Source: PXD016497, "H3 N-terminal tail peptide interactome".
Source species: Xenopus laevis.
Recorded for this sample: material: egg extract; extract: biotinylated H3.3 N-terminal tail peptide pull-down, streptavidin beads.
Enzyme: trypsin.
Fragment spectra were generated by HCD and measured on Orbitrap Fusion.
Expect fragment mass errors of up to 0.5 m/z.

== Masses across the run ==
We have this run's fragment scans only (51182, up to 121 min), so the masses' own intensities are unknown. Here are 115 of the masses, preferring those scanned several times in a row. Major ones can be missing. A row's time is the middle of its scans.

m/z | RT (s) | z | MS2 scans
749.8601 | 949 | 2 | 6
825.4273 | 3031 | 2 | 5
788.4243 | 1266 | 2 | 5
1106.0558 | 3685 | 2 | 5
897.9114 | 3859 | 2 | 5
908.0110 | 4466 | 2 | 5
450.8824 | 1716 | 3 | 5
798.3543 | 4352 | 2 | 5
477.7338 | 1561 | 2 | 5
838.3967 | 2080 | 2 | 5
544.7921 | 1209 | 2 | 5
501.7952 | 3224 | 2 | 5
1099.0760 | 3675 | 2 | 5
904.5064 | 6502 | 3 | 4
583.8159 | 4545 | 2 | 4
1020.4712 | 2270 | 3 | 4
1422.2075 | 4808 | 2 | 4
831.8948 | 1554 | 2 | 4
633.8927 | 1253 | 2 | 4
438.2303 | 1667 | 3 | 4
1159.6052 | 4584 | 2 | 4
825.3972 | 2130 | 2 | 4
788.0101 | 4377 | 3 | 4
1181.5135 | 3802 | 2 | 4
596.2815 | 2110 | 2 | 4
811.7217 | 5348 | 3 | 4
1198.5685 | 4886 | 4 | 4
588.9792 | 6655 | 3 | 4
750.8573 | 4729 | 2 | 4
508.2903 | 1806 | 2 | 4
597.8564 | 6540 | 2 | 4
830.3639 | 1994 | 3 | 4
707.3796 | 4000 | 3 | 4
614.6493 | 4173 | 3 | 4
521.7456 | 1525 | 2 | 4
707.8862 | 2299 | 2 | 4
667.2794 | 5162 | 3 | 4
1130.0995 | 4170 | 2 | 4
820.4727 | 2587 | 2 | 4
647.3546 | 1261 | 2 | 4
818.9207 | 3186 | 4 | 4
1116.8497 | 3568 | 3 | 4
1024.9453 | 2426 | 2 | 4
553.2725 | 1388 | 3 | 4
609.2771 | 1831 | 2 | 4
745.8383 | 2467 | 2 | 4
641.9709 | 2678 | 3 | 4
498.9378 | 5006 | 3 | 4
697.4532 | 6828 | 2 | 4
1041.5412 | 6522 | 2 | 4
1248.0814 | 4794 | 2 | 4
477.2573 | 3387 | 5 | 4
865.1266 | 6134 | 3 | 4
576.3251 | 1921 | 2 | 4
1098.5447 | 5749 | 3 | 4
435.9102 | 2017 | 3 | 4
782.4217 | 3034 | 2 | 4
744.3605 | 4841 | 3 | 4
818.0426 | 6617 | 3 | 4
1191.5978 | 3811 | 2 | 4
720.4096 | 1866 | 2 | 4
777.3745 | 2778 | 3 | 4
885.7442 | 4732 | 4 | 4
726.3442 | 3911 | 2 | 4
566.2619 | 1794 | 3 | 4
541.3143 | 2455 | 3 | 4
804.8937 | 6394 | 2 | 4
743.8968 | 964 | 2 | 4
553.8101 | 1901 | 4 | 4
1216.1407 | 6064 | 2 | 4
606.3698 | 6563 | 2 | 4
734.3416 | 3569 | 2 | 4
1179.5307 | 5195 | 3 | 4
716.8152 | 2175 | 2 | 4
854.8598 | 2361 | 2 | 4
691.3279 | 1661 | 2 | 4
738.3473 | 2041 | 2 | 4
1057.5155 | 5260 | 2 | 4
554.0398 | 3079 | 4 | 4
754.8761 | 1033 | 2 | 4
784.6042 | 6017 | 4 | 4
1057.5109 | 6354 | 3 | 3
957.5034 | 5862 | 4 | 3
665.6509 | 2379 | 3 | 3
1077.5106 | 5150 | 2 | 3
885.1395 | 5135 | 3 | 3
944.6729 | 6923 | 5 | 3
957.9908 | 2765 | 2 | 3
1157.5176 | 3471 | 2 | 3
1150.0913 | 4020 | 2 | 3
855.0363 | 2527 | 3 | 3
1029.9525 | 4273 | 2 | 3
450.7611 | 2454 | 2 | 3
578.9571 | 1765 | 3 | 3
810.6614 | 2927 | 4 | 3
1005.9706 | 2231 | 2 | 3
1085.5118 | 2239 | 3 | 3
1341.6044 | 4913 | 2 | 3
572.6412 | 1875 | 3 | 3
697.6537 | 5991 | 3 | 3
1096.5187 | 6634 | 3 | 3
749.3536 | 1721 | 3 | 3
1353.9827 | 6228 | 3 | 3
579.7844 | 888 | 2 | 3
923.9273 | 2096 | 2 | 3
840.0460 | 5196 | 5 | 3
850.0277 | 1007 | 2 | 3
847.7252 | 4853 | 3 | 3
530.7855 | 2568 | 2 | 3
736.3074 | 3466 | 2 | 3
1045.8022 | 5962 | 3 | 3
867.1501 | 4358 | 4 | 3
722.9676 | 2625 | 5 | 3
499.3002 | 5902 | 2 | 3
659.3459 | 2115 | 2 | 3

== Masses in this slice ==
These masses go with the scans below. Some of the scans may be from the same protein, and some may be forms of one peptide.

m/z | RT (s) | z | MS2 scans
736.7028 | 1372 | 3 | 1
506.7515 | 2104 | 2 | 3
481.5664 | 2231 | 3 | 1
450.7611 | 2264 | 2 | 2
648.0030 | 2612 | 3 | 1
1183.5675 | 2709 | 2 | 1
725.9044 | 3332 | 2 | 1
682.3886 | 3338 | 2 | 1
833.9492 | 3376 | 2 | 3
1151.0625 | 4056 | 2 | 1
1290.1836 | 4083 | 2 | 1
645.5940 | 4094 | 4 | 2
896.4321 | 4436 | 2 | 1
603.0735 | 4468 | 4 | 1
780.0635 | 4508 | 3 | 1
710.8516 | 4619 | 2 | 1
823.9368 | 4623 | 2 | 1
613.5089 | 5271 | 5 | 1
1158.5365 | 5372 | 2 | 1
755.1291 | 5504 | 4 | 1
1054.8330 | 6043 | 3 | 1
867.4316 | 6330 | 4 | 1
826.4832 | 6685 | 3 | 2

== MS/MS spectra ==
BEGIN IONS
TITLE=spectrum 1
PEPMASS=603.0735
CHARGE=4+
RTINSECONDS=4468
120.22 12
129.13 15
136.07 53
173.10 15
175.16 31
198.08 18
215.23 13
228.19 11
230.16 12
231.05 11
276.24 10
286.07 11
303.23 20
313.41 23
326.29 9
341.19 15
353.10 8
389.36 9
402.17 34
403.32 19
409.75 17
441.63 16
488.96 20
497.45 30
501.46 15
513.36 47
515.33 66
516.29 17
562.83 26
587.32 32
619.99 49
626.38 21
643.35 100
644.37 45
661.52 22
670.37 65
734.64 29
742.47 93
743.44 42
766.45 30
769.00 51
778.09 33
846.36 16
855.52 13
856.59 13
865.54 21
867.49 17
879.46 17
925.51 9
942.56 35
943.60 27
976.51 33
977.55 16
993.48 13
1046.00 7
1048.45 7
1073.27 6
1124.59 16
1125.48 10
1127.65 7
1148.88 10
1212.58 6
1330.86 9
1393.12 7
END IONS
Explained peaks: [(120.22, "F immonium"), (175.16, "y1"), (303.23, "y2"), (402.17, "y3"), (497.45, "b8 2+"), (515.33, "y4"), (516.29, "y4 M+1"), (562.83, "b9 2+"), (619.99, "b10 2+"), (626.38, "y5-NH3"), (643.35, "y5"), (644.37, "y5 M+1"), (661.52, "b11-H2O 2+"), (670.37, "b11 2+"), (734.64, "b12 2+"), (742.47, "y6"), (743.44, "y6 M+1"), (769.00, "b13-H2O 2+"), (778.09, "b13 2+"), (846.36, "b7"), (855.52, "y7"), (925.51, "y8-NH3"), (942.56, "y8"), (943.60, "y8 M+1"), (976.51, "b8-NH3"), (977.55, "b8-NH3 M+1"), (993.48, "b8"), (1046.00, "b18-NH3 2+"), (1048.45, "y17 2+"), (1124.59, "b9"), (1125.48, "b9 M+1")]
Likeliest peptide: KADREVFFMNTQSIVQLVQR (confident)

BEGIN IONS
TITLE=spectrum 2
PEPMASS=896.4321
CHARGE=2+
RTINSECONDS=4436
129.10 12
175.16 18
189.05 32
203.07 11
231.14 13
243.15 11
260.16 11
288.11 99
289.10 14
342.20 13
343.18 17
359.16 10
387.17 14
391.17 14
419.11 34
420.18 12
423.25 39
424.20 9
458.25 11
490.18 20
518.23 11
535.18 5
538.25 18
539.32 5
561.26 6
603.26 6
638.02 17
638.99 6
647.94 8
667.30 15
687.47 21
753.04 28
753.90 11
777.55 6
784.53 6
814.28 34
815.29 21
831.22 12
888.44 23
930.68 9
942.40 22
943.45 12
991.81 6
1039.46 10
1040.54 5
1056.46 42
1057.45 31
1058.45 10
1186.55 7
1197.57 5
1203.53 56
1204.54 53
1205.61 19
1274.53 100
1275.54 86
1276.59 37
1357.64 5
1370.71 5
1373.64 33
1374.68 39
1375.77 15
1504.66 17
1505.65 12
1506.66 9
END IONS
Explained peaks: [(175.16, "y1"), (189.05, "b2"), (260.16, "a3"), (288.11, "b3"), (391.17, "a4"), (419.11, "b4"), (420.18, "b4 M+1"), (423.25, "y3"), (424.20, "y3 M+1"), (490.18, "a5"), (518.23, "b5"), (538.25, "y4"), (539.32, "y4 M+1"), (561.26, "a6"), (638.02, "y10 2+"), (667.30, "y5"), (687.47, "y11 2+"), (753.04, "y12 2+"), (814.28, "y6"), (815.29, "y6 M+1"), (942.40, "y7"), (943.45, "y7 M+1"), (1039.46, "y8-NH3"), (1040.54, "y8-NH3 M+1"), (1056.46, "y8"), (1057.45, "y8 M+1"), (1186.55, "y9-NH3"), (1203.53, "y9"), (1204.54, "y9 M+1"), (1274.53, "y10"), (1275.54, "y10 M+1"), (1373.64, "y11"), (1504.66, "y12"), (1505.65, "y12 M+1")]
Likeliest peptide: MGVMVAFNKFEDFTR (confident)

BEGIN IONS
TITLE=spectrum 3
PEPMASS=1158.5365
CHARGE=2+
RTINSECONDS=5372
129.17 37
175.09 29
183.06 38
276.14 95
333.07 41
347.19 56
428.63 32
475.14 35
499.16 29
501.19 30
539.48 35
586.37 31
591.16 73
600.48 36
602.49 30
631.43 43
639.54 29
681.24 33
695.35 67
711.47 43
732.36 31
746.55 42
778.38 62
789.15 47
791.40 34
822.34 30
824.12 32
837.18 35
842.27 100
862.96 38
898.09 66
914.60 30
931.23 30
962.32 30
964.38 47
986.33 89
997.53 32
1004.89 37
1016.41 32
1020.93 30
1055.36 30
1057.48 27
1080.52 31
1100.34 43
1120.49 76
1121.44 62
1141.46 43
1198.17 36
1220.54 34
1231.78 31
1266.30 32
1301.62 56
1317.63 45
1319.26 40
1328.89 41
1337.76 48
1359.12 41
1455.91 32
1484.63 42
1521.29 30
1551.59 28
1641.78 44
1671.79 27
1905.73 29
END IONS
Explained peaks: [(175.09, "y1"), (276.14, "b2"), (347.19, "b3"), (475.14, "b4"), (695.35, "y5"), (732.36, "b7"), (842.27, "y6"), (1020.93, "y17 2+"), (1120.49, "y8"), (1121.44, "y8 M+1"), (1641.78, "y13")]
Likeliest peptide: FQAQSLGTTYVYDFPEM[Oxidation]FR (confident)

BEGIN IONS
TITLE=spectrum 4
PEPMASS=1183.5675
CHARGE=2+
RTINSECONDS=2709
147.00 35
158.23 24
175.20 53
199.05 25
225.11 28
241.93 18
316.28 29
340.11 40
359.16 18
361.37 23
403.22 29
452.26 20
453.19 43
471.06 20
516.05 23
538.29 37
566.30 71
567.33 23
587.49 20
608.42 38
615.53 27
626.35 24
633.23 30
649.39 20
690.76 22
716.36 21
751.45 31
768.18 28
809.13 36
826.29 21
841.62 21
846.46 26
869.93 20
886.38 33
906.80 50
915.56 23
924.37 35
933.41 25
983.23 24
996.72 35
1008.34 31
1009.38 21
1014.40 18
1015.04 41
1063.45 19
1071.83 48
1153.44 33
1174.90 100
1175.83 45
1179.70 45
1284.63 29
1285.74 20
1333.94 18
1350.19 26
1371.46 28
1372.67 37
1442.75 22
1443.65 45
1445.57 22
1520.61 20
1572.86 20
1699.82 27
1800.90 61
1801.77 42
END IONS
Explained peaks: [(158.23, "y1-NH3"), (175.20, "y1"), (225.11, "b2"), (340.11, "b3"), (361.37, "y3"), (453.19, "b4"), (538.29, "a5"), (566.30, "b5"), (567.33, "b5 M+1"), (615.53, "b11 2+"), (649.39, "b6-H2O"), (841.62, "y14-H2O 2+"), (924.37, "b8"), (1008.34, "y8"), (1009.38, "y8 M+1"), (1014.40, "y17 2+"), (1071.83, "y18 2+"), (1174.90, "precursor-H2O 2+"), (1284.63, "y10"), (1285.74, "y10 M+1"), (1371.46, "y11"), (1442.75, "y12"), (1699.82, "y14"), (1800.90, "y15"), (1801.77, "y15 M+1")]
Likeliest peptide: HSDLITKEASFEYLQNEGER (confident)

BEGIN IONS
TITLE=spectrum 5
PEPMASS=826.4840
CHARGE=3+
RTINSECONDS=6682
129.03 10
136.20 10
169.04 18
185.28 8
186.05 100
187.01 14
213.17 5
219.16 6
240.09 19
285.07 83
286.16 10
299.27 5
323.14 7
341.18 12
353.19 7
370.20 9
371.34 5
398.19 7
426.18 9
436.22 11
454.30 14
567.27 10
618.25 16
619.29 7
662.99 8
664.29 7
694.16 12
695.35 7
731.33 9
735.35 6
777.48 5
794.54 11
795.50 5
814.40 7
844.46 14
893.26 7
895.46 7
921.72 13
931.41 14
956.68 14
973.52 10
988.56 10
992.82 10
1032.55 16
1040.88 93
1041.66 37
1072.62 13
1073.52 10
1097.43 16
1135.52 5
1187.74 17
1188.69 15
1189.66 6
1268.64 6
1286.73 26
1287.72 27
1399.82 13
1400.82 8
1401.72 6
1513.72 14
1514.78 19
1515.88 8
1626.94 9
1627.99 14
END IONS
Explained peaks: [(129.03, "y1-H2O"), (169.04, "b2-NH3"), (186.05, "b2"), (285.07, "b3"), (398.19, "b4"), (426.18, "b9 2+"), (618.25, "y5"), (731.33, "y6"), (814.40, "y14 2+"), (844.46, "y7"), (956.68, "y17 2+"), (973.52, "y8"), (1040.88, "y19 2+"), (1072.62, "y9"), (1073.52, "y9 M+1"), (1097.43, "y20 2+"), (1187.74, "y10"), (1188.69, "y10 M+1"), (1268.64, "y11-H2O"), (1286.73, "y11"), (1399.82, "y12"), (1400.82, "y12 M+1"), (1513.72, "y13"), (1626.94, "y14")]
Likeliest peptide: GQVLPAATLLNIVDVELISERVK (confident)

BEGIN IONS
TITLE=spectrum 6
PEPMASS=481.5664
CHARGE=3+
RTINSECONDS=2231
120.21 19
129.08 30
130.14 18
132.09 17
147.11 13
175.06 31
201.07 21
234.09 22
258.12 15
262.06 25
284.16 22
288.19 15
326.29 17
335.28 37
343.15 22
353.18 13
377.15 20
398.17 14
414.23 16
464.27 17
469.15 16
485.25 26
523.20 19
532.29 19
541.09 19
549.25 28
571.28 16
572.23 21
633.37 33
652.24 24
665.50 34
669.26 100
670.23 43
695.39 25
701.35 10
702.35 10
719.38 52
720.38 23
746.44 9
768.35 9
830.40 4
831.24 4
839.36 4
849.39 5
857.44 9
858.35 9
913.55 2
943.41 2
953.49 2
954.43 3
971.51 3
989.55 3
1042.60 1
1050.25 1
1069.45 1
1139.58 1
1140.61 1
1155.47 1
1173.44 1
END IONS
Explained peaks: [(129.08, "y1-H2O"), (147.11, "y1"), (234.09, "a2"), (262.06, "b2"), (284.16, "y2"), (335.28, "y6 2+"), (377.15, "b3"), (398.17, "y3"), (469.15, "y4"), (523.20, "b10 2+"), (571.28, "b11-H2O 2+"), (572.23, "y5"), (652.24, "y6-NH3"), (669.26, "y6"), (670.23, "y6 M+1"), (768.35, "y7"), (839.36, "y8"), (953.49, "y9")]
Likeliest peptide: NFDLNAVPCANHK (confident)

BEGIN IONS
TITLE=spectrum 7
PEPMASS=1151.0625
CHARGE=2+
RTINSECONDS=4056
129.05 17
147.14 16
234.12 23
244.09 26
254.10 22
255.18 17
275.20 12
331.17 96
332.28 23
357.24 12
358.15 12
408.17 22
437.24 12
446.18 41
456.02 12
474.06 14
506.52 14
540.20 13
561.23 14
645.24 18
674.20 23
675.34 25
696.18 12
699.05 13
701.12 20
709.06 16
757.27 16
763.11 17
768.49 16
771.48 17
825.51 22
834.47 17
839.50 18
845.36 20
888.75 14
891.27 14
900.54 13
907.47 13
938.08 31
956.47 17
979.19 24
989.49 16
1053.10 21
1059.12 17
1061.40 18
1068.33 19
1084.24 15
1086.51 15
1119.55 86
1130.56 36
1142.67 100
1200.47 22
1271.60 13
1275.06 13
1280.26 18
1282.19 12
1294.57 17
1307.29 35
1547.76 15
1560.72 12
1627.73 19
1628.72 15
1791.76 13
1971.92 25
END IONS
Explained peaks: [(129.05, "a1 or y1-H2O"), (147.14, "y1"), (234.12, "y2"), (254.10, "b2"), (331.17, "y3"), (446.18, "y4"), (561.23, "y5"), (674.20, "y6"), (839.50, "a9"), (845.36, "y16-H2O 2+"), (1200.47, "y11 or b12"), (1271.60, "b13"), (1560.72, "y15-H2O"), (1627.73, "b16"), (1628.72, "b16 M+1")]
Likeliest peptide: RPGAVLESGCMVAQLDLDDPSK (fairly confident)

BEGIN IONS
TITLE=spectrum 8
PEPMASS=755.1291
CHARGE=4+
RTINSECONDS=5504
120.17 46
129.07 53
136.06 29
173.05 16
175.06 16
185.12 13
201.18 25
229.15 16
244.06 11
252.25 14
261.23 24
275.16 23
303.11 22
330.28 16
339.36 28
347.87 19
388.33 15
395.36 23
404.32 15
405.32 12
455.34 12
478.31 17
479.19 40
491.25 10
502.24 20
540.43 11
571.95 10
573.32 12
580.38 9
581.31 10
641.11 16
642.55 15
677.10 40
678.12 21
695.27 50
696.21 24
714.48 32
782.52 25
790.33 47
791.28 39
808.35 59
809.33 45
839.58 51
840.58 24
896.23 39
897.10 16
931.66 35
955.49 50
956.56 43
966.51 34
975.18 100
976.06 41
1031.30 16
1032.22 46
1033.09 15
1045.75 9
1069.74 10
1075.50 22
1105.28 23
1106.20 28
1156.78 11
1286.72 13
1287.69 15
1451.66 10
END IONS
Explained peaks: [(120.17, "F immonium"), (129.07, "y1-H2O"), (136.06, "Y immonium"), (275.16, "y2"), (388.33, "y3"), (478.31, "b8 2+"), (479.19, "b4"), (502.24, "y4"), (642.55, "b17 3+"), (695.27, "b6"), (696.21, "b6 M+1"), (714.48, "y6"), (790.33, "b7-H2O"), (808.35, "b7"), (839.58, "y14 2+"), (896.23, "y15 2+"), (931.66, "y16 2+"), (955.49, "b8"), (975.18, "y17 2+"), (1031.30, "y18 2+"), (1075.50, "y9-NH3"), (1105.28, "y19 2+"), (1286.72, "y11")]
Likeliest peptide: HNQVESIFLSAIDLYGHQFCPDNLKK at M+1 (leaning); or HNQVESIFLSAIDLYGHQ[Deamidated]FCPDNLKK (doubtful)

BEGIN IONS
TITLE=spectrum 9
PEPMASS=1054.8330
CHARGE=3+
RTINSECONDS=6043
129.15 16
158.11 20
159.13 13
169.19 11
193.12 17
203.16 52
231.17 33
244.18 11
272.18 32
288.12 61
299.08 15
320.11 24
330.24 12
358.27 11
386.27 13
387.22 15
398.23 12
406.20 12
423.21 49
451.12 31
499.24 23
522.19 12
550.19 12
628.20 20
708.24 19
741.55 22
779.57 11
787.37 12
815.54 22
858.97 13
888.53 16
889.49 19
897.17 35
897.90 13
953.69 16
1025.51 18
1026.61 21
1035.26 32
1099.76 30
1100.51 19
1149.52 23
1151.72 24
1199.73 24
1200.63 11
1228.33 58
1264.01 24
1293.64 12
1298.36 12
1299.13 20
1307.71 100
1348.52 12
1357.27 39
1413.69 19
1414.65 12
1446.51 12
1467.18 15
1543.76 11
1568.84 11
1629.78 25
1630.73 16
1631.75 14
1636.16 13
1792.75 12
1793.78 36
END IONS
Explained peaks: [(158.11, "y1-NH3"), (203.16, "a2"), (231.17, "b2"), (272.18, "y2"), (288.12, "b3"), (386.27, "y3"), (423.21, "a4"), (451.12, "b4"), (499.24, "y4"), (522.19, "a5"), (550.19, "b5"), (628.20, "y5"), (708.24, "b7"), (741.55, "y6"), (815.54, "y14 2+"), (888.53, "y7"), (897.17, "y15 2+"), (953.69, "y16 2+"), (1025.51, "y8"), (1035.26, "y17 2+"), (1099.76, "y18 2+"), (1149.52, "y19 2+"), (1199.73, "y20 2+"), (1228.33, "y21 2+"), (1264.01, "y22 2+"), (1413.69, "y12"), (1414.65, "y12 M+1"), (1446.51, "b26 2+"), (1467.18, "y26 2+"), (1629.78, "y14"), (1630.73, "y14 M+1"), (1792.75, "y15")]
Likeliest peptide: MVGYVSAGTVEYLYSEDGS[Dehydrated]FHFLELNPR (tentative); or MVGYVSAGTVEYLYSED[Dehydrated]GSFHFLELNPR (doubtful); or MVGYVSAGTVEYLYS[Dehydrated]EDGSFHFLELNPR (doubtful)

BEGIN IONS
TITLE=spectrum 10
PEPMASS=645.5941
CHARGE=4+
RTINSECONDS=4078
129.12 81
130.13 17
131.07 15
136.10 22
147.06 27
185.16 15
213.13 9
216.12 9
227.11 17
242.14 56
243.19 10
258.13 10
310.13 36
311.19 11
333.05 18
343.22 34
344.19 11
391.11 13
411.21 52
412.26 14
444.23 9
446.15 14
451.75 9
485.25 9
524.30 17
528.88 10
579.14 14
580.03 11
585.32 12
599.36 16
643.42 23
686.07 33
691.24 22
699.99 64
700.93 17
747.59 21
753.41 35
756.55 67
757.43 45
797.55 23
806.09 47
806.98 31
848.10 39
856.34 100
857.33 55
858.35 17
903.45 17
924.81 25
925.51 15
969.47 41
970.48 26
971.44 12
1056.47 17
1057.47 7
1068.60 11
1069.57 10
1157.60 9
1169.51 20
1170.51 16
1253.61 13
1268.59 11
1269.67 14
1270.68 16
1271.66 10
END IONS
Explained peaks: [(129.12, "y1-H2O"), (136.10, "Y immonium"), (147.06, "y1"), (242.14, "b2"), (310.13, "y2"), (343.22, "b3"), (411.21, "y3"), (412.26, "y3 M+1"), (485.25, "y8 2+"), (524.30, "y4"), (643.42, "b11 2+"), (686.07, "b18 3+"), (699.99, "b12 2+"), (747.59, "b13-H2O 2+"), (753.41, "y6"), (756.55, "b13 2+"), (806.09, "b14 2+"), (856.34, "y7"), (857.33, "y7 M+1"), (924.81, "y16 2+"), (925.51, "b8-H2O"), (969.47, "y8"), (970.48, "y8 M+1"), (1068.60, "y9"), (1169.51, "y20 2+"), (1268.59, "b11-NH3")]
Likeliest peptide: LKTPEYPNGREIIVICNDITYK (confident)

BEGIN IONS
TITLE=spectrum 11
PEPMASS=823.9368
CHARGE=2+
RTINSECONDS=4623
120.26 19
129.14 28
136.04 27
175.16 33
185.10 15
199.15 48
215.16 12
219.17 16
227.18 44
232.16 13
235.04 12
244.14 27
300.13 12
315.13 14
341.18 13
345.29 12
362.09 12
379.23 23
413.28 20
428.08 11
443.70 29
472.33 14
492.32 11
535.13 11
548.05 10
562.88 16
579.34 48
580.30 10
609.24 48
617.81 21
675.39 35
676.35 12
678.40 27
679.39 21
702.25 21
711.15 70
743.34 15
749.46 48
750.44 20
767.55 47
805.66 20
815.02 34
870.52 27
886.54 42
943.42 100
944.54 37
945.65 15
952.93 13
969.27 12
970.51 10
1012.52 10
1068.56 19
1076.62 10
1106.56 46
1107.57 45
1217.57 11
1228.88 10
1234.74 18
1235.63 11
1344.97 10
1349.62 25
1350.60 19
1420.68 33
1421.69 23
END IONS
Explained peaks: [(136.04, "Y immonium"), (175.16, "y1"), (199.15, "a2"), (215.16, "y2-NH3"), (227.18, "b2"), (232.16, "y2"), (379.23, "y3"), (413.28, "b4"), (443.70, "y8 2+"), (472.33, "y9 2+"), (492.32, "y4"), (579.34, "y5"), (580.30, "y5 M+1"), (617.81, "y11 2+"), (675.39, "y12 2+"), (678.40, "y6"), (711.15, "y13 2+"), (743.34, "b7-H2O"), (749.46, "y7"), (750.44, "y7 M+1"), (767.55, "y14 2+"), (815.02, "precursor-H2O 2+"), (886.54, "y8"), (943.42, "y9"), (944.54, "y9 M+1"), (1068.56, "b10"), (1106.56, "y10"), (1217.57, "y11-NH3"), (1234.74, "y11"), (1235.63, "y11 M+1"), (1349.62, "y12"), (1350.60, "y12 M+1"), (1420.68, "y13"), (1421.69, "y13 M+1")]
Likeliest peptide: ILADQYGHAVSLFGR (confident)

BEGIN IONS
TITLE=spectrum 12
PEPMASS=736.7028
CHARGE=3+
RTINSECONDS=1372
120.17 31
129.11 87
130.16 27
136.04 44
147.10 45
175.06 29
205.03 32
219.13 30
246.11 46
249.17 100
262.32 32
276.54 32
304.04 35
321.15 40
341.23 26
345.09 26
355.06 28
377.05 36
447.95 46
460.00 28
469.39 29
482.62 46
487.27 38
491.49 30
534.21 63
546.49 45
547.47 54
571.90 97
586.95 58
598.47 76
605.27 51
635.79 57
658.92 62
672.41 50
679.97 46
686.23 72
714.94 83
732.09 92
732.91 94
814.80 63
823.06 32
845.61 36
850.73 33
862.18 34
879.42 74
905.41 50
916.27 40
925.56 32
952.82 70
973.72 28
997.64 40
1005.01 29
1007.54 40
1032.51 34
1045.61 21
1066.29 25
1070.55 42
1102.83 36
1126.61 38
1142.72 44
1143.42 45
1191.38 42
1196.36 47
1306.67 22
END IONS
Explained peaks: [(120.17, "F immonium"), (129.11, "y1-H2O"), (147.10, "y1"), (205.03, "b2"), (304.04, "b3"), (355.06, "b6 2+"), (571.90, "y11 2+"), (586.95, "y16 3+"), (635.79, "y17 3+ or b17 3+"), (686.23, "y13 2+"), (814.80, "y15 2+"), (845.61, "y8"), (879.42, "y16 2+"), (952.82, "b17 2+ or y17 2+"), (1045.61, "y10"), (1066.29, "b9"), (1142.72, "y11")]
Likeliest peptide: TCVFEKENDPTVLRSPSTGK (confident)

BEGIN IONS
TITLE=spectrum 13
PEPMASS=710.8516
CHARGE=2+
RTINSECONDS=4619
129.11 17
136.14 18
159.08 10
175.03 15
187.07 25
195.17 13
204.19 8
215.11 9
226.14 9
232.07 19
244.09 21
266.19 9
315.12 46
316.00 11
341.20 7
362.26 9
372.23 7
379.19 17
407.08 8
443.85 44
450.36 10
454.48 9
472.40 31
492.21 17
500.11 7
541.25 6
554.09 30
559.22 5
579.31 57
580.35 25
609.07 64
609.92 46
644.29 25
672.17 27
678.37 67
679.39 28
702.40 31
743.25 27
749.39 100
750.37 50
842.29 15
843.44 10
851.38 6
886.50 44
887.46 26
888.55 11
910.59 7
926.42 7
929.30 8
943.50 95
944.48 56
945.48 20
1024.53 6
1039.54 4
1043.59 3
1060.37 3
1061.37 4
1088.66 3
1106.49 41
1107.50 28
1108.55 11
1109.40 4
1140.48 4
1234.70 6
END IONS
Relative to scan 11, the neutral mass is about 226.17 Da lighter. The peaks in common include that scan's y6, y7, y8, y8 2+, y9, y9 2+, y10 and y11. Moved by the same mass: that scan's b4 to 187.07 (b2 here), b10 to 842.29 (b8 here).
Explained peaks: [(136.14, "Y immonium"), (159.08, "a2"), (175.03, "y1"), (187.07, "b2"), (215.11, "y2-NH3"), (232.07, "y2"), (315.12, "b3"), (362.26, "y3-NH3"), (372.23, "b7 2+"), (379.19, "y3"), (443.85, "y8 2+"), (472.40, "y9 2+"), (492.21, "y4"), (554.09, "y10 2+"), (579.31, "y5"), (580.35, "y5 M+1"), (644.29, "a6"), (672.17, "b6"), (678.37, "y6"), (679.39, "y6 M+1"), (743.25, "b7"), (749.39, "y7"), (750.37, "y7 M+1"), (842.29, "b8"), (843.44, "b8 M+1"), (886.50, "y8"), (887.46, "y8 M+1"), (926.42, "y9-NH3"), (929.30, "b9"), (943.50, "y9"), (944.48, "y9 M+1"), (1024.53, "b10-H2O"), (1088.66, "y10-H2O"), (1106.49, "y10"), (1107.50, "y10 M+1"), (1234.70, "y11")]
Likeliest peptide: ADQYGHAVSLFGR (confident)

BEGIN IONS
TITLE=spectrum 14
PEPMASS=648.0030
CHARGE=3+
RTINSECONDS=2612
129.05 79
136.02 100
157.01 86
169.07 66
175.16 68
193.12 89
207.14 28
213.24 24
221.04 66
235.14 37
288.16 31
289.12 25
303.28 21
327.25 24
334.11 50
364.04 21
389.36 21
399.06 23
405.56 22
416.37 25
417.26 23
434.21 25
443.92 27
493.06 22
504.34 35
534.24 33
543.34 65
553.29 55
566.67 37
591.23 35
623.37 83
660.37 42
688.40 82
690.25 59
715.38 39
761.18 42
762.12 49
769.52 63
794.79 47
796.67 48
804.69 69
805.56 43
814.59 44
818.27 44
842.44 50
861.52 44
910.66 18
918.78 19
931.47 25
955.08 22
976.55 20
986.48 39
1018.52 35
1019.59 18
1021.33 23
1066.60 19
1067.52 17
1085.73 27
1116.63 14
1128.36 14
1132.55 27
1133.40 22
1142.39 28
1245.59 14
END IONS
Explained peaks: [(136.02, "Y immonium"), (157.01, "y1-H2O"), (175.16, "y1"), (193.12, "a2"), (221.04, "b2"), (288.16, "y2"), (334.11, "b3"), (553.29, "y4"), (566.67, "y9 2+"), (623.37, "y10 2+"), (690.25, "y5"), (769.52, "y12 2+"), (804.69, "y13 2+"), (818.27, "y6"), (861.52, "y14 2+"), (931.47, "y7"), (1018.52, "y8"), (1019.59, "y8 M+1"), (1132.55, "y9"), (1133.40, "y9 M+1"), (1245.59, "y10")]
Likeliest peptide: GYIAYELNSLQHHQLR (confident)

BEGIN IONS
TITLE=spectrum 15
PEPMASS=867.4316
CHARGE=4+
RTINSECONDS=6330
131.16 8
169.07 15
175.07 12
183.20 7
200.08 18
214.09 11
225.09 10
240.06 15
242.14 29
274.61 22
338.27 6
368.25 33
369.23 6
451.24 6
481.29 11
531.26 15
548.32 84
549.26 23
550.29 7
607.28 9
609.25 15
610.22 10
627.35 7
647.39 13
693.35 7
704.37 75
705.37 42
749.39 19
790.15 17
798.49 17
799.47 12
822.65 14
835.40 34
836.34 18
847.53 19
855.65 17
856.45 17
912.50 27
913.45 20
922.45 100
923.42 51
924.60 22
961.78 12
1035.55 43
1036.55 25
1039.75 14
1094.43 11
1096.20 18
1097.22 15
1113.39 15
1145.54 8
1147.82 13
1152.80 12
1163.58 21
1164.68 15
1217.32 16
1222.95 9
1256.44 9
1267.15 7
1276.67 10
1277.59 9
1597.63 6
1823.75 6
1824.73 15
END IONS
Explained peaks: [(175.07, "y1"), (214.09, "a2"), (225.09, "b2-NH3"), (242.14, "b2"), (274.61, "y4 2+"), (338.27, "y2"), (451.24, "y3"), (531.26, "y4-NH3"), (548.32, "y4"), (549.26, "y4 M+1"), (607.28, "b5"), (647.39, "y5"), (704.37, "y6 or b6"), (749.39, "b13 2+"), (822.65, "y15 2+"), (835.40, "y7"), (836.34, "y7 M+1"), (855.65, "b15 2+"), (912.50, "b16 2+"), (922.45, "y8"), (923.42, "y8 M+1"), (1035.55, "y9"), (1036.55, "y9 M+1"), (1094.43, "y20 2+"), (1096.20, "b20 2+"), (1145.54, "y10-H2O"), (1152.80, "b21 2+"), (1163.58, "y10"), (1164.68, "y10 M+1"), (1276.67, "y11"), (1277.59, "y11 M+1"), (1823.75, "b16")]
Likeliest peptide: LQVEHPCT[Dehydrated]EM[Oxidation]ICDVNLPAAQLQISMGVPLYR (tentative); or LQVEHPCTE[Dehydrated]M[Oxidation]ICDVNLPAAQLQISMGVPLYR (doubtful); or LQVEHPCTEM[Oxidation]ICD[Dehydrated]VNLPAAQLQISMGVPLYR (doubtful)

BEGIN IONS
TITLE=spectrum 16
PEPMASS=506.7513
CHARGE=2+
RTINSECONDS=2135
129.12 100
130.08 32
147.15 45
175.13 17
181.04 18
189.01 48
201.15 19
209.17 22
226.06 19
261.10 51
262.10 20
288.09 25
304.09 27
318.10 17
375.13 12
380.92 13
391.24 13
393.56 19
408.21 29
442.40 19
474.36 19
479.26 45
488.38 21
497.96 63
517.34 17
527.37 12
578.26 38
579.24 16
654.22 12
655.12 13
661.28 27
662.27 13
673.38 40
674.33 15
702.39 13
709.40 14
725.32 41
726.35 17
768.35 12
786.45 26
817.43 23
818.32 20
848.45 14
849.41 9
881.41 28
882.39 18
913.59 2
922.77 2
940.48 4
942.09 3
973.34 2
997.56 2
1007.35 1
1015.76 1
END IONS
Relative to scan 2, this peptide measures about 779.36 Da lighter. Recurring here: scan 2's b2 and b3. Shifted by that mass: scan 2's y12 to 725.32 (y6 here).
Explained peaks: [(129.12, "y1-H2O"), (147.15, "y1"), (189.01, "b2"), (261.10, "y2"), (288.09, "b3"), (391.24, "y3-NH3"), (408.21, "y3"), (479.26, "y4"), (497.96, "precursor-H2O 2+"), (578.26, "y5"), (579.24, "y5 M+1"), (725.32, "y6"), (726.35, "y6 M+1"), (881.41, "y8"), (882.39, "y8 M+1")]
Likeliest peptide: MGVM[Oxidation]VAFNK (confident)

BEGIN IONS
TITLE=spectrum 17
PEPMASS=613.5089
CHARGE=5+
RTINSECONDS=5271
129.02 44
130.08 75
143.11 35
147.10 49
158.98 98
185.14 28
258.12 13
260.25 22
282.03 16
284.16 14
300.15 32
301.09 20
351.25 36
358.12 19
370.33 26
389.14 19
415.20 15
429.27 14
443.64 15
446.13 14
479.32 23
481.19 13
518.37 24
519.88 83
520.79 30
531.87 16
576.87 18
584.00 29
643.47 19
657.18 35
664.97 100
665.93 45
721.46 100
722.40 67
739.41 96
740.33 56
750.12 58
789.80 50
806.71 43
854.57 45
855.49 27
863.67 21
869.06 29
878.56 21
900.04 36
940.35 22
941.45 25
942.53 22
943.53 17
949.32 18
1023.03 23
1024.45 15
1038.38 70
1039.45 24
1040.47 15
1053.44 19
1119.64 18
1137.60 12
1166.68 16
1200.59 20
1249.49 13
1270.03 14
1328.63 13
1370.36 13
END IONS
Explained peaks: [(129.02, "y1-H2O"), (143.11, "a2"), (147.10, "y1"), (158.98, "W immonium"), (284.16, "b3"), (351.25, "y3"), (370.33, "y6 2+"), (479.32, "y4"), (519.88, "y9 2+"), (576.87, "y10 2+"), (584.00, "b10 2+"), (721.46, "b12 2+ or y6-H2O"), (739.41, "y6"), (740.33, "y6 M+1"), (806.71, "b14 2+"), (854.57, "y7"), (855.49, "y7 M+1"), (941.45, "y8"), (949.32, "y16 2+"), (1023.03, "y17 2+"), (1038.38, "y9"), (1039.45, "y9 M+1"), (1166.68, "b10"), (1249.49, "y11-NH3")]
Likeliest peptide: IGLAEELRHM[Oxidation]FQVAWNNPSDPYKGFK (confident)

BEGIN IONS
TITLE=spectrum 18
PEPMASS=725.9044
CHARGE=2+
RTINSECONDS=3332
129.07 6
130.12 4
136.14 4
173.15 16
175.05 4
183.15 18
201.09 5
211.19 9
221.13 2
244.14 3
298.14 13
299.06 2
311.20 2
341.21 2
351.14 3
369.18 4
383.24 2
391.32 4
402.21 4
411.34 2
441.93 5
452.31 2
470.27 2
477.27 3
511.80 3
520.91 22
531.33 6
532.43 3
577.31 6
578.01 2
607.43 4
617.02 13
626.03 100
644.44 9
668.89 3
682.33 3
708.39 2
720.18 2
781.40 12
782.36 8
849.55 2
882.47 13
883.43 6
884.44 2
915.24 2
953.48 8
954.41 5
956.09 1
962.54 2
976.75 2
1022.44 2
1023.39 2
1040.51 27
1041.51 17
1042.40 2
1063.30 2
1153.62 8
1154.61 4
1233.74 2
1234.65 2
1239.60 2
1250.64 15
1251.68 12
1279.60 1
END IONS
Explained peaks: [(173.15, "a2"), (175.05, "y1"), (183.15, "b2-H2O"), (201.09, "b2"), (298.14, "b3"), (391.32, "y6 2+"), (402.21, "y3"), (441.93, "y7 2+"), (470.27, "a5"), (477.27, "y8 2+"), (511.80, "y9-H2O 2+"), (520.91, "y9 2+"), (531.33, "y4"), (577.31, "y10 2+"), (617.02, "y11-H2O 2+"), (626.03, "y11 2+"), (644.44, "y5"), (682.33, "y12 2+"), (781.40, "y6"), (782.36, "y6 M+1"), (882.47, "y7"), (883.43, "y7 M+1"), (953.48, "y8"), (954.41, "y8 M+1"), (1040.51, "y9"), (1041.51, "y9 M+1"), (1153.62, "y10"), (1154.61, "y10 M+1"), (1250.64, "y11"), (1251.68, "y11 M+1")]
Likeliest peptide: SLPISATHLEINR (confident)

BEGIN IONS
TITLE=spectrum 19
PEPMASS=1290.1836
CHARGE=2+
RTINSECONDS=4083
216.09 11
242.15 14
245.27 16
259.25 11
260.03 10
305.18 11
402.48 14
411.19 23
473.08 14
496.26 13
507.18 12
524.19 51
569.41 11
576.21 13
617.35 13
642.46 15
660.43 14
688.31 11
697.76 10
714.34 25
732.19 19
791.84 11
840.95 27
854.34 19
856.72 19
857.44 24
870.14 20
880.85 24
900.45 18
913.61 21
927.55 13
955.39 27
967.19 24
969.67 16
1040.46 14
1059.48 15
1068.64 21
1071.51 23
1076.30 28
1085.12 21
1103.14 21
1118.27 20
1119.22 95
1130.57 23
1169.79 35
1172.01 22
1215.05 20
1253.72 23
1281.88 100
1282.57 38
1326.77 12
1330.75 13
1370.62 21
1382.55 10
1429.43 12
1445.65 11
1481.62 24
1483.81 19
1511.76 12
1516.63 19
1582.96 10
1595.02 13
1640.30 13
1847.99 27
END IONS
The same neutral mass as scan 10, at another charge and at about the same time. Recurring here: that scan's b2, y3, y4, y8, y9 and y20 2+.
Explained peaks: [(242.15, "b2"), (411.19, "y3"), (507.18, "y4-NH3"), (524.19, "y4"), (569.41, "b5"), (714.34, "b6-H2O"), (732.19, "b6"), (969.67, "y8"), (1068.64, "y9"), (1085.12, "b19 2+"), (1119.22, "y19 2+"), (1169.79, "y20 2+"), (1511.76, "b13"), (1847.99, "y16")]
Likeliest peptide: LKTPEYPNGREIIVICNDITYK (fairly confident)

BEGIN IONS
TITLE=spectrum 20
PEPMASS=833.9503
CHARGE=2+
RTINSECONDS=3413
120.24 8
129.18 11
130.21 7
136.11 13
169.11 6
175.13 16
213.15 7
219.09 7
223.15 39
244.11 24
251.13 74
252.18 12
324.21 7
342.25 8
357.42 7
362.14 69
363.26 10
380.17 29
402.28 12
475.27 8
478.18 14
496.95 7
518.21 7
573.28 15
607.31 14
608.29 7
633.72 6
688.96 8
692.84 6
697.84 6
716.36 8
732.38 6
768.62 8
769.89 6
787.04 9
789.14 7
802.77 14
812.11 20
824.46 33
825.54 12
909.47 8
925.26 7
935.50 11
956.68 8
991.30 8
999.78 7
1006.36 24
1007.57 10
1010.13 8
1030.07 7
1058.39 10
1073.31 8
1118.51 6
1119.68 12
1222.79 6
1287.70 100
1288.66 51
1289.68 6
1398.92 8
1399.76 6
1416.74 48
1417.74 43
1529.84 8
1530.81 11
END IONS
Explained peaks: [(136.11, "Y immonium"), (175.13, "y1"), (223.15, "a2"), (251.13, "b2"), (362.14, "b3-H2O"), (363.26, "b3-H2O M+1"), (380.17, "b3"), (402.28, "y3"), (732.38, "b7"), (824.46, "precursor-H2O 2+"), (935.50, "y7"), (1006.36, "y8 or b9-NH3"), (1118.51, "b10-H2O"), (1119.68, "y9"), (1287.70, "y11"), (1288.66, "y11 M+1"), (1416.74, "y12"), (1417.74, "y12 M+1"), (1529.84, "y13")]
Likeliest peptide: HLEPALAYQLELNR (confident)

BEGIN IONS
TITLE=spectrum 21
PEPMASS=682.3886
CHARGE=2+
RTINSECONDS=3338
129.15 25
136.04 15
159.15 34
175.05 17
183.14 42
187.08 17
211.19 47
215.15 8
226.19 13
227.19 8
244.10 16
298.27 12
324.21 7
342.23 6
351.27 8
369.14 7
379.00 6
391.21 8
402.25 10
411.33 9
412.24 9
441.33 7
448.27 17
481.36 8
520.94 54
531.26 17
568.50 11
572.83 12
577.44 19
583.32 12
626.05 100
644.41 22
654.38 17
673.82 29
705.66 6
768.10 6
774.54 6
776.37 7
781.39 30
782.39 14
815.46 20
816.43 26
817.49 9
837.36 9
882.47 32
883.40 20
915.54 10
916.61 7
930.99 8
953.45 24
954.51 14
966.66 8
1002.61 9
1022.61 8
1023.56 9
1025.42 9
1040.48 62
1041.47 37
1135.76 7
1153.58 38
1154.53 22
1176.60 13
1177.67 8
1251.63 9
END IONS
Compared with scan 18, the neutral mass is about 87.03 Da lighter. The peaks in common include that scan's y6 2+, y7, y8, y9, y9 2+, y10, y10 2+ and y11 2+. Shifted by that mass: that scan's b3 to 211.19 (b2 here).
Explained peaks: [(175.05, "y1"), (183.14, "a2"), (211.19, "b2"), (324.21, "b3"), (391.21, "y6 2+"), (402.25, "y3"), (411.33, "b4"), (520.94, "y9 2+"), (531.26, "y4"), (577.44, "y10 2+"), (583.32, "b6"), (626.05, "y11 2+"), (644.41, "y5"), (781.39, "y6"), (782.39, "y6 M+1"), (815.46, "b8-H2O"), (882.47, "y7"), (883.40, "y7 M+1"), (953.45, "y8"), (954.51, "y8 M+1"), (1023.56, "y9-NH3"), (1040.48, "y9"), (1041.47, "y9 M+1"), (1153.58, "y10"), (1154.53, "y10 M+1")]
Likeliest peptide: LPISATHLEINR (confident)

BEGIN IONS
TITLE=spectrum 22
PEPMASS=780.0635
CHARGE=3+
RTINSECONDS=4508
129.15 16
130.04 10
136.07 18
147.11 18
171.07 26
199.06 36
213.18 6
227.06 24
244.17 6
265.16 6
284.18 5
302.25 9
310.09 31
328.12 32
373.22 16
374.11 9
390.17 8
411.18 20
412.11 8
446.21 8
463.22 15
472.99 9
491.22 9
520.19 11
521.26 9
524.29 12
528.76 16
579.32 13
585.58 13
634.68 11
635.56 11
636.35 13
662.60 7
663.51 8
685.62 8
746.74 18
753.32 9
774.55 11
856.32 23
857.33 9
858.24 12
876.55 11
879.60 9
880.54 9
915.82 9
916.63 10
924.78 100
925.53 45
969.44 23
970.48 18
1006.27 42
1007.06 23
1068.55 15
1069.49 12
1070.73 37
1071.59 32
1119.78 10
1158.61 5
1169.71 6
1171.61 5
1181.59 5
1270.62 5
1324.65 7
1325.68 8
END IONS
Relative to scan 10, this peptide measures about 241.18 Da lighter. Recurring here: that scan's y2, y3, y4, y6, y7, y8, y9 and y16 2+. Shifted by that mass, divided by the ion's charge: that scan's b12 2+ to 579.32 (b10 2+ here), b14 2+ to 685.62 (b12 2+ here).
Explained peaks: [(129.15, "y1-H2O"), (136.07, "Y immonium"), (147.11, "y1"), (171.07, "a2"), (199.06, "b2"), (310.09, "y2"), (328.12, "b3"), (411.18, "y3"), (463.22, "a4"), (491.22, "b4"), (524.29, "y4"), (579.32, "b10 2+"), (685.62, "b12 2+"), (746.74, "y19 3+"), (753.32, "y6"), (856.32, "y7"), (857.33, "y7 M+1"), (924.78, "y16 2+"), (969.44, "y8"), (970.48, "y8 M+1"), (1006.27, "y17 2+"), (1068.55, "y9"), (1069.49, "y9 M+1"), (1070.73, "y18 2+"), (1181.59, "y10"), (1270.62, "b11")]
Likeliest peptide: TPEYPNGREIIVICNDITYK (confident)

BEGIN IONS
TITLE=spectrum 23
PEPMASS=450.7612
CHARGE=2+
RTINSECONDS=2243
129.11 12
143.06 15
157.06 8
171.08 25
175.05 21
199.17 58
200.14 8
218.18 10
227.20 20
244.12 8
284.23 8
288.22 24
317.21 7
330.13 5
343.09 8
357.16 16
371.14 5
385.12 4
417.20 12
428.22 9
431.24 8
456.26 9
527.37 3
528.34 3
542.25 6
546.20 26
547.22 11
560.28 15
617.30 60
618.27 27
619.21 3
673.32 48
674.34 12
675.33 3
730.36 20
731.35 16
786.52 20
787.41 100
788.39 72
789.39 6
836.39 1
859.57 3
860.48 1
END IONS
Explained peaks: [(143.06, "a2"), (157.06, "y1-H2O"), (171.08, "b2"), (175.05, "y1"), (284.23, "b3"), (288.22, "y2"), (417.20, "y3"), (456.26, "a5"), (528.34, "y4-H2O"), (546.20, "y4"), (547.22, "y4 M+1"), (617.30, "y5"), (618.27, "y5 M+1"), (730.36, "y6"), (787.41, "y7")]
Likeliest peptide: IGLAEELR (tentative); or IGLAEEIR (tentative)

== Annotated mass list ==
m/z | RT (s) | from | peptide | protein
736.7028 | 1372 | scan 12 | TCVFEKENDPTVLRSPSTGK | acetyl-CoA carboxylase (A0A1L8HZX3)
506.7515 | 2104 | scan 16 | MGVM[Oxidation]VAFNK | acetyl-CoA carboxylase (A0A1L8HZX3)
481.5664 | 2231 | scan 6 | NFDLNAVPCANHK | acetyl-CoA carboxylase (A0A1L8HZX3)
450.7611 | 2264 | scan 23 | IGLAEELR (I or L uncertain) | acetyl-CoA carboxylase (A0A1L8HZX3)
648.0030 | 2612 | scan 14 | GYIAYELNSLQHHQLR | acetyl-CoA carboxylase (A0A1L8HZX3)
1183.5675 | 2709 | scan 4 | HSDLITKEASFEYLQNEGER | acetyl-CoA carboxylase (A0A1L8HZX3)
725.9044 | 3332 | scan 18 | SLPISATHLEINR | acetyl-CoA carboxylase (A0A1L8HZX3)
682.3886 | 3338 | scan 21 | LPISATHLEINR | acetyl-CoA carboxylase (A0A1L8HZX3)
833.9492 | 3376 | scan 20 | HLEPALAYQLELNR | acetyl-CoA carboxylase (A0A1L8HZX3)
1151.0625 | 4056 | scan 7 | RPGAVLESGCMVAQLDLDDPSK | acetyl-CoA carboxylase (A0A1L8HZX3)
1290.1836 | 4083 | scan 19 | LKTPEYPNGREIIVICNDITYK | acetyl-CoA carboxylase (A0A1L8HZX3)
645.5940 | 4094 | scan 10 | LKTPEYPNGREIIVICNDITYK | acetyl-CoA carboxylase (A0A1L8HZX3)
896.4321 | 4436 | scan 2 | MGVMVAFNKFEDFTR | acetyl-CoA carboxylase (A0A1L8HZX3)
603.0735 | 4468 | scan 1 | KADREVFFMNTQSIVQLVQR | acetyl-CoA carboxylase (A0A1L8HZX3)
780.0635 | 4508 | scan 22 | TPEYPNGREIIVICNDITYK | acetyl-CoA carboxylase (A0A1L8HZX3)
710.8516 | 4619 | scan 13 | ADQYGHAVSLFGR | acetyl-CoA carboxylase (A0A1L8HZX3)
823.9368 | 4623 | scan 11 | ILADQYGHAVSLFGR | acetyl-CoA carboxylase (A0A1L8HZX3)
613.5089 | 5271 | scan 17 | IGLAEELRHM[Oxidation]FQVAWNNPSDPYKGFK | acetyl-CoA carboxylase (A0A1L8HZX3)
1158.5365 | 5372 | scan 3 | FQAQSLGTTYVYDFPEM[Oxidation]FR | acetyl-CoA carboxylase (A0A1L8HZX3)
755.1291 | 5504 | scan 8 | HNQVESIFLSAIDLYGHQFCPDNLKK at M+1 (uncertain) | acetyl-CoA carboxylase (A0A1L8HZX3)
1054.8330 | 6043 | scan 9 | MVGYVSAGTVEYLYSEDGS[Dehydrated]FHFLELNPR (site uncertain) | acetyl-CoA carboxylase (A0A1L8HZX3)
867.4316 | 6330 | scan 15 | LQVEHPCT[Dehydrated]EM[Oxidation]ICDVNLPAAQLQISMGVPLYR (site uncertain) | acetyl-CoA carboxylase (A0A1L8HZX3)
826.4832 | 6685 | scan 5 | GQVLPAATLLNIVDVELISERVK | acetyl-CoA carboxylase (A0A1L8HZX3)

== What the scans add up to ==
- Scans 1, 2, 3, 4, 5, 6, 7, 8, 9, 10, 11, 12, 13, 14, 15, 16, 17, 18, 19, 20, 21, 22 and 23: 22 peptides of acetyl-CoA carboxylase (LOC108715603, A0A1L8HZX3). These scans cover residues 465-479, 517-575, 761-783, 845-864, 907-928, 1058-1077, 1200-1225, 1260-1275, 1304-1316, 1334-1348, 1459-1472, 1475-1487, 1516-1535, 1675-1693, 1745-1766 and 1803-1828 of its 2426 residues.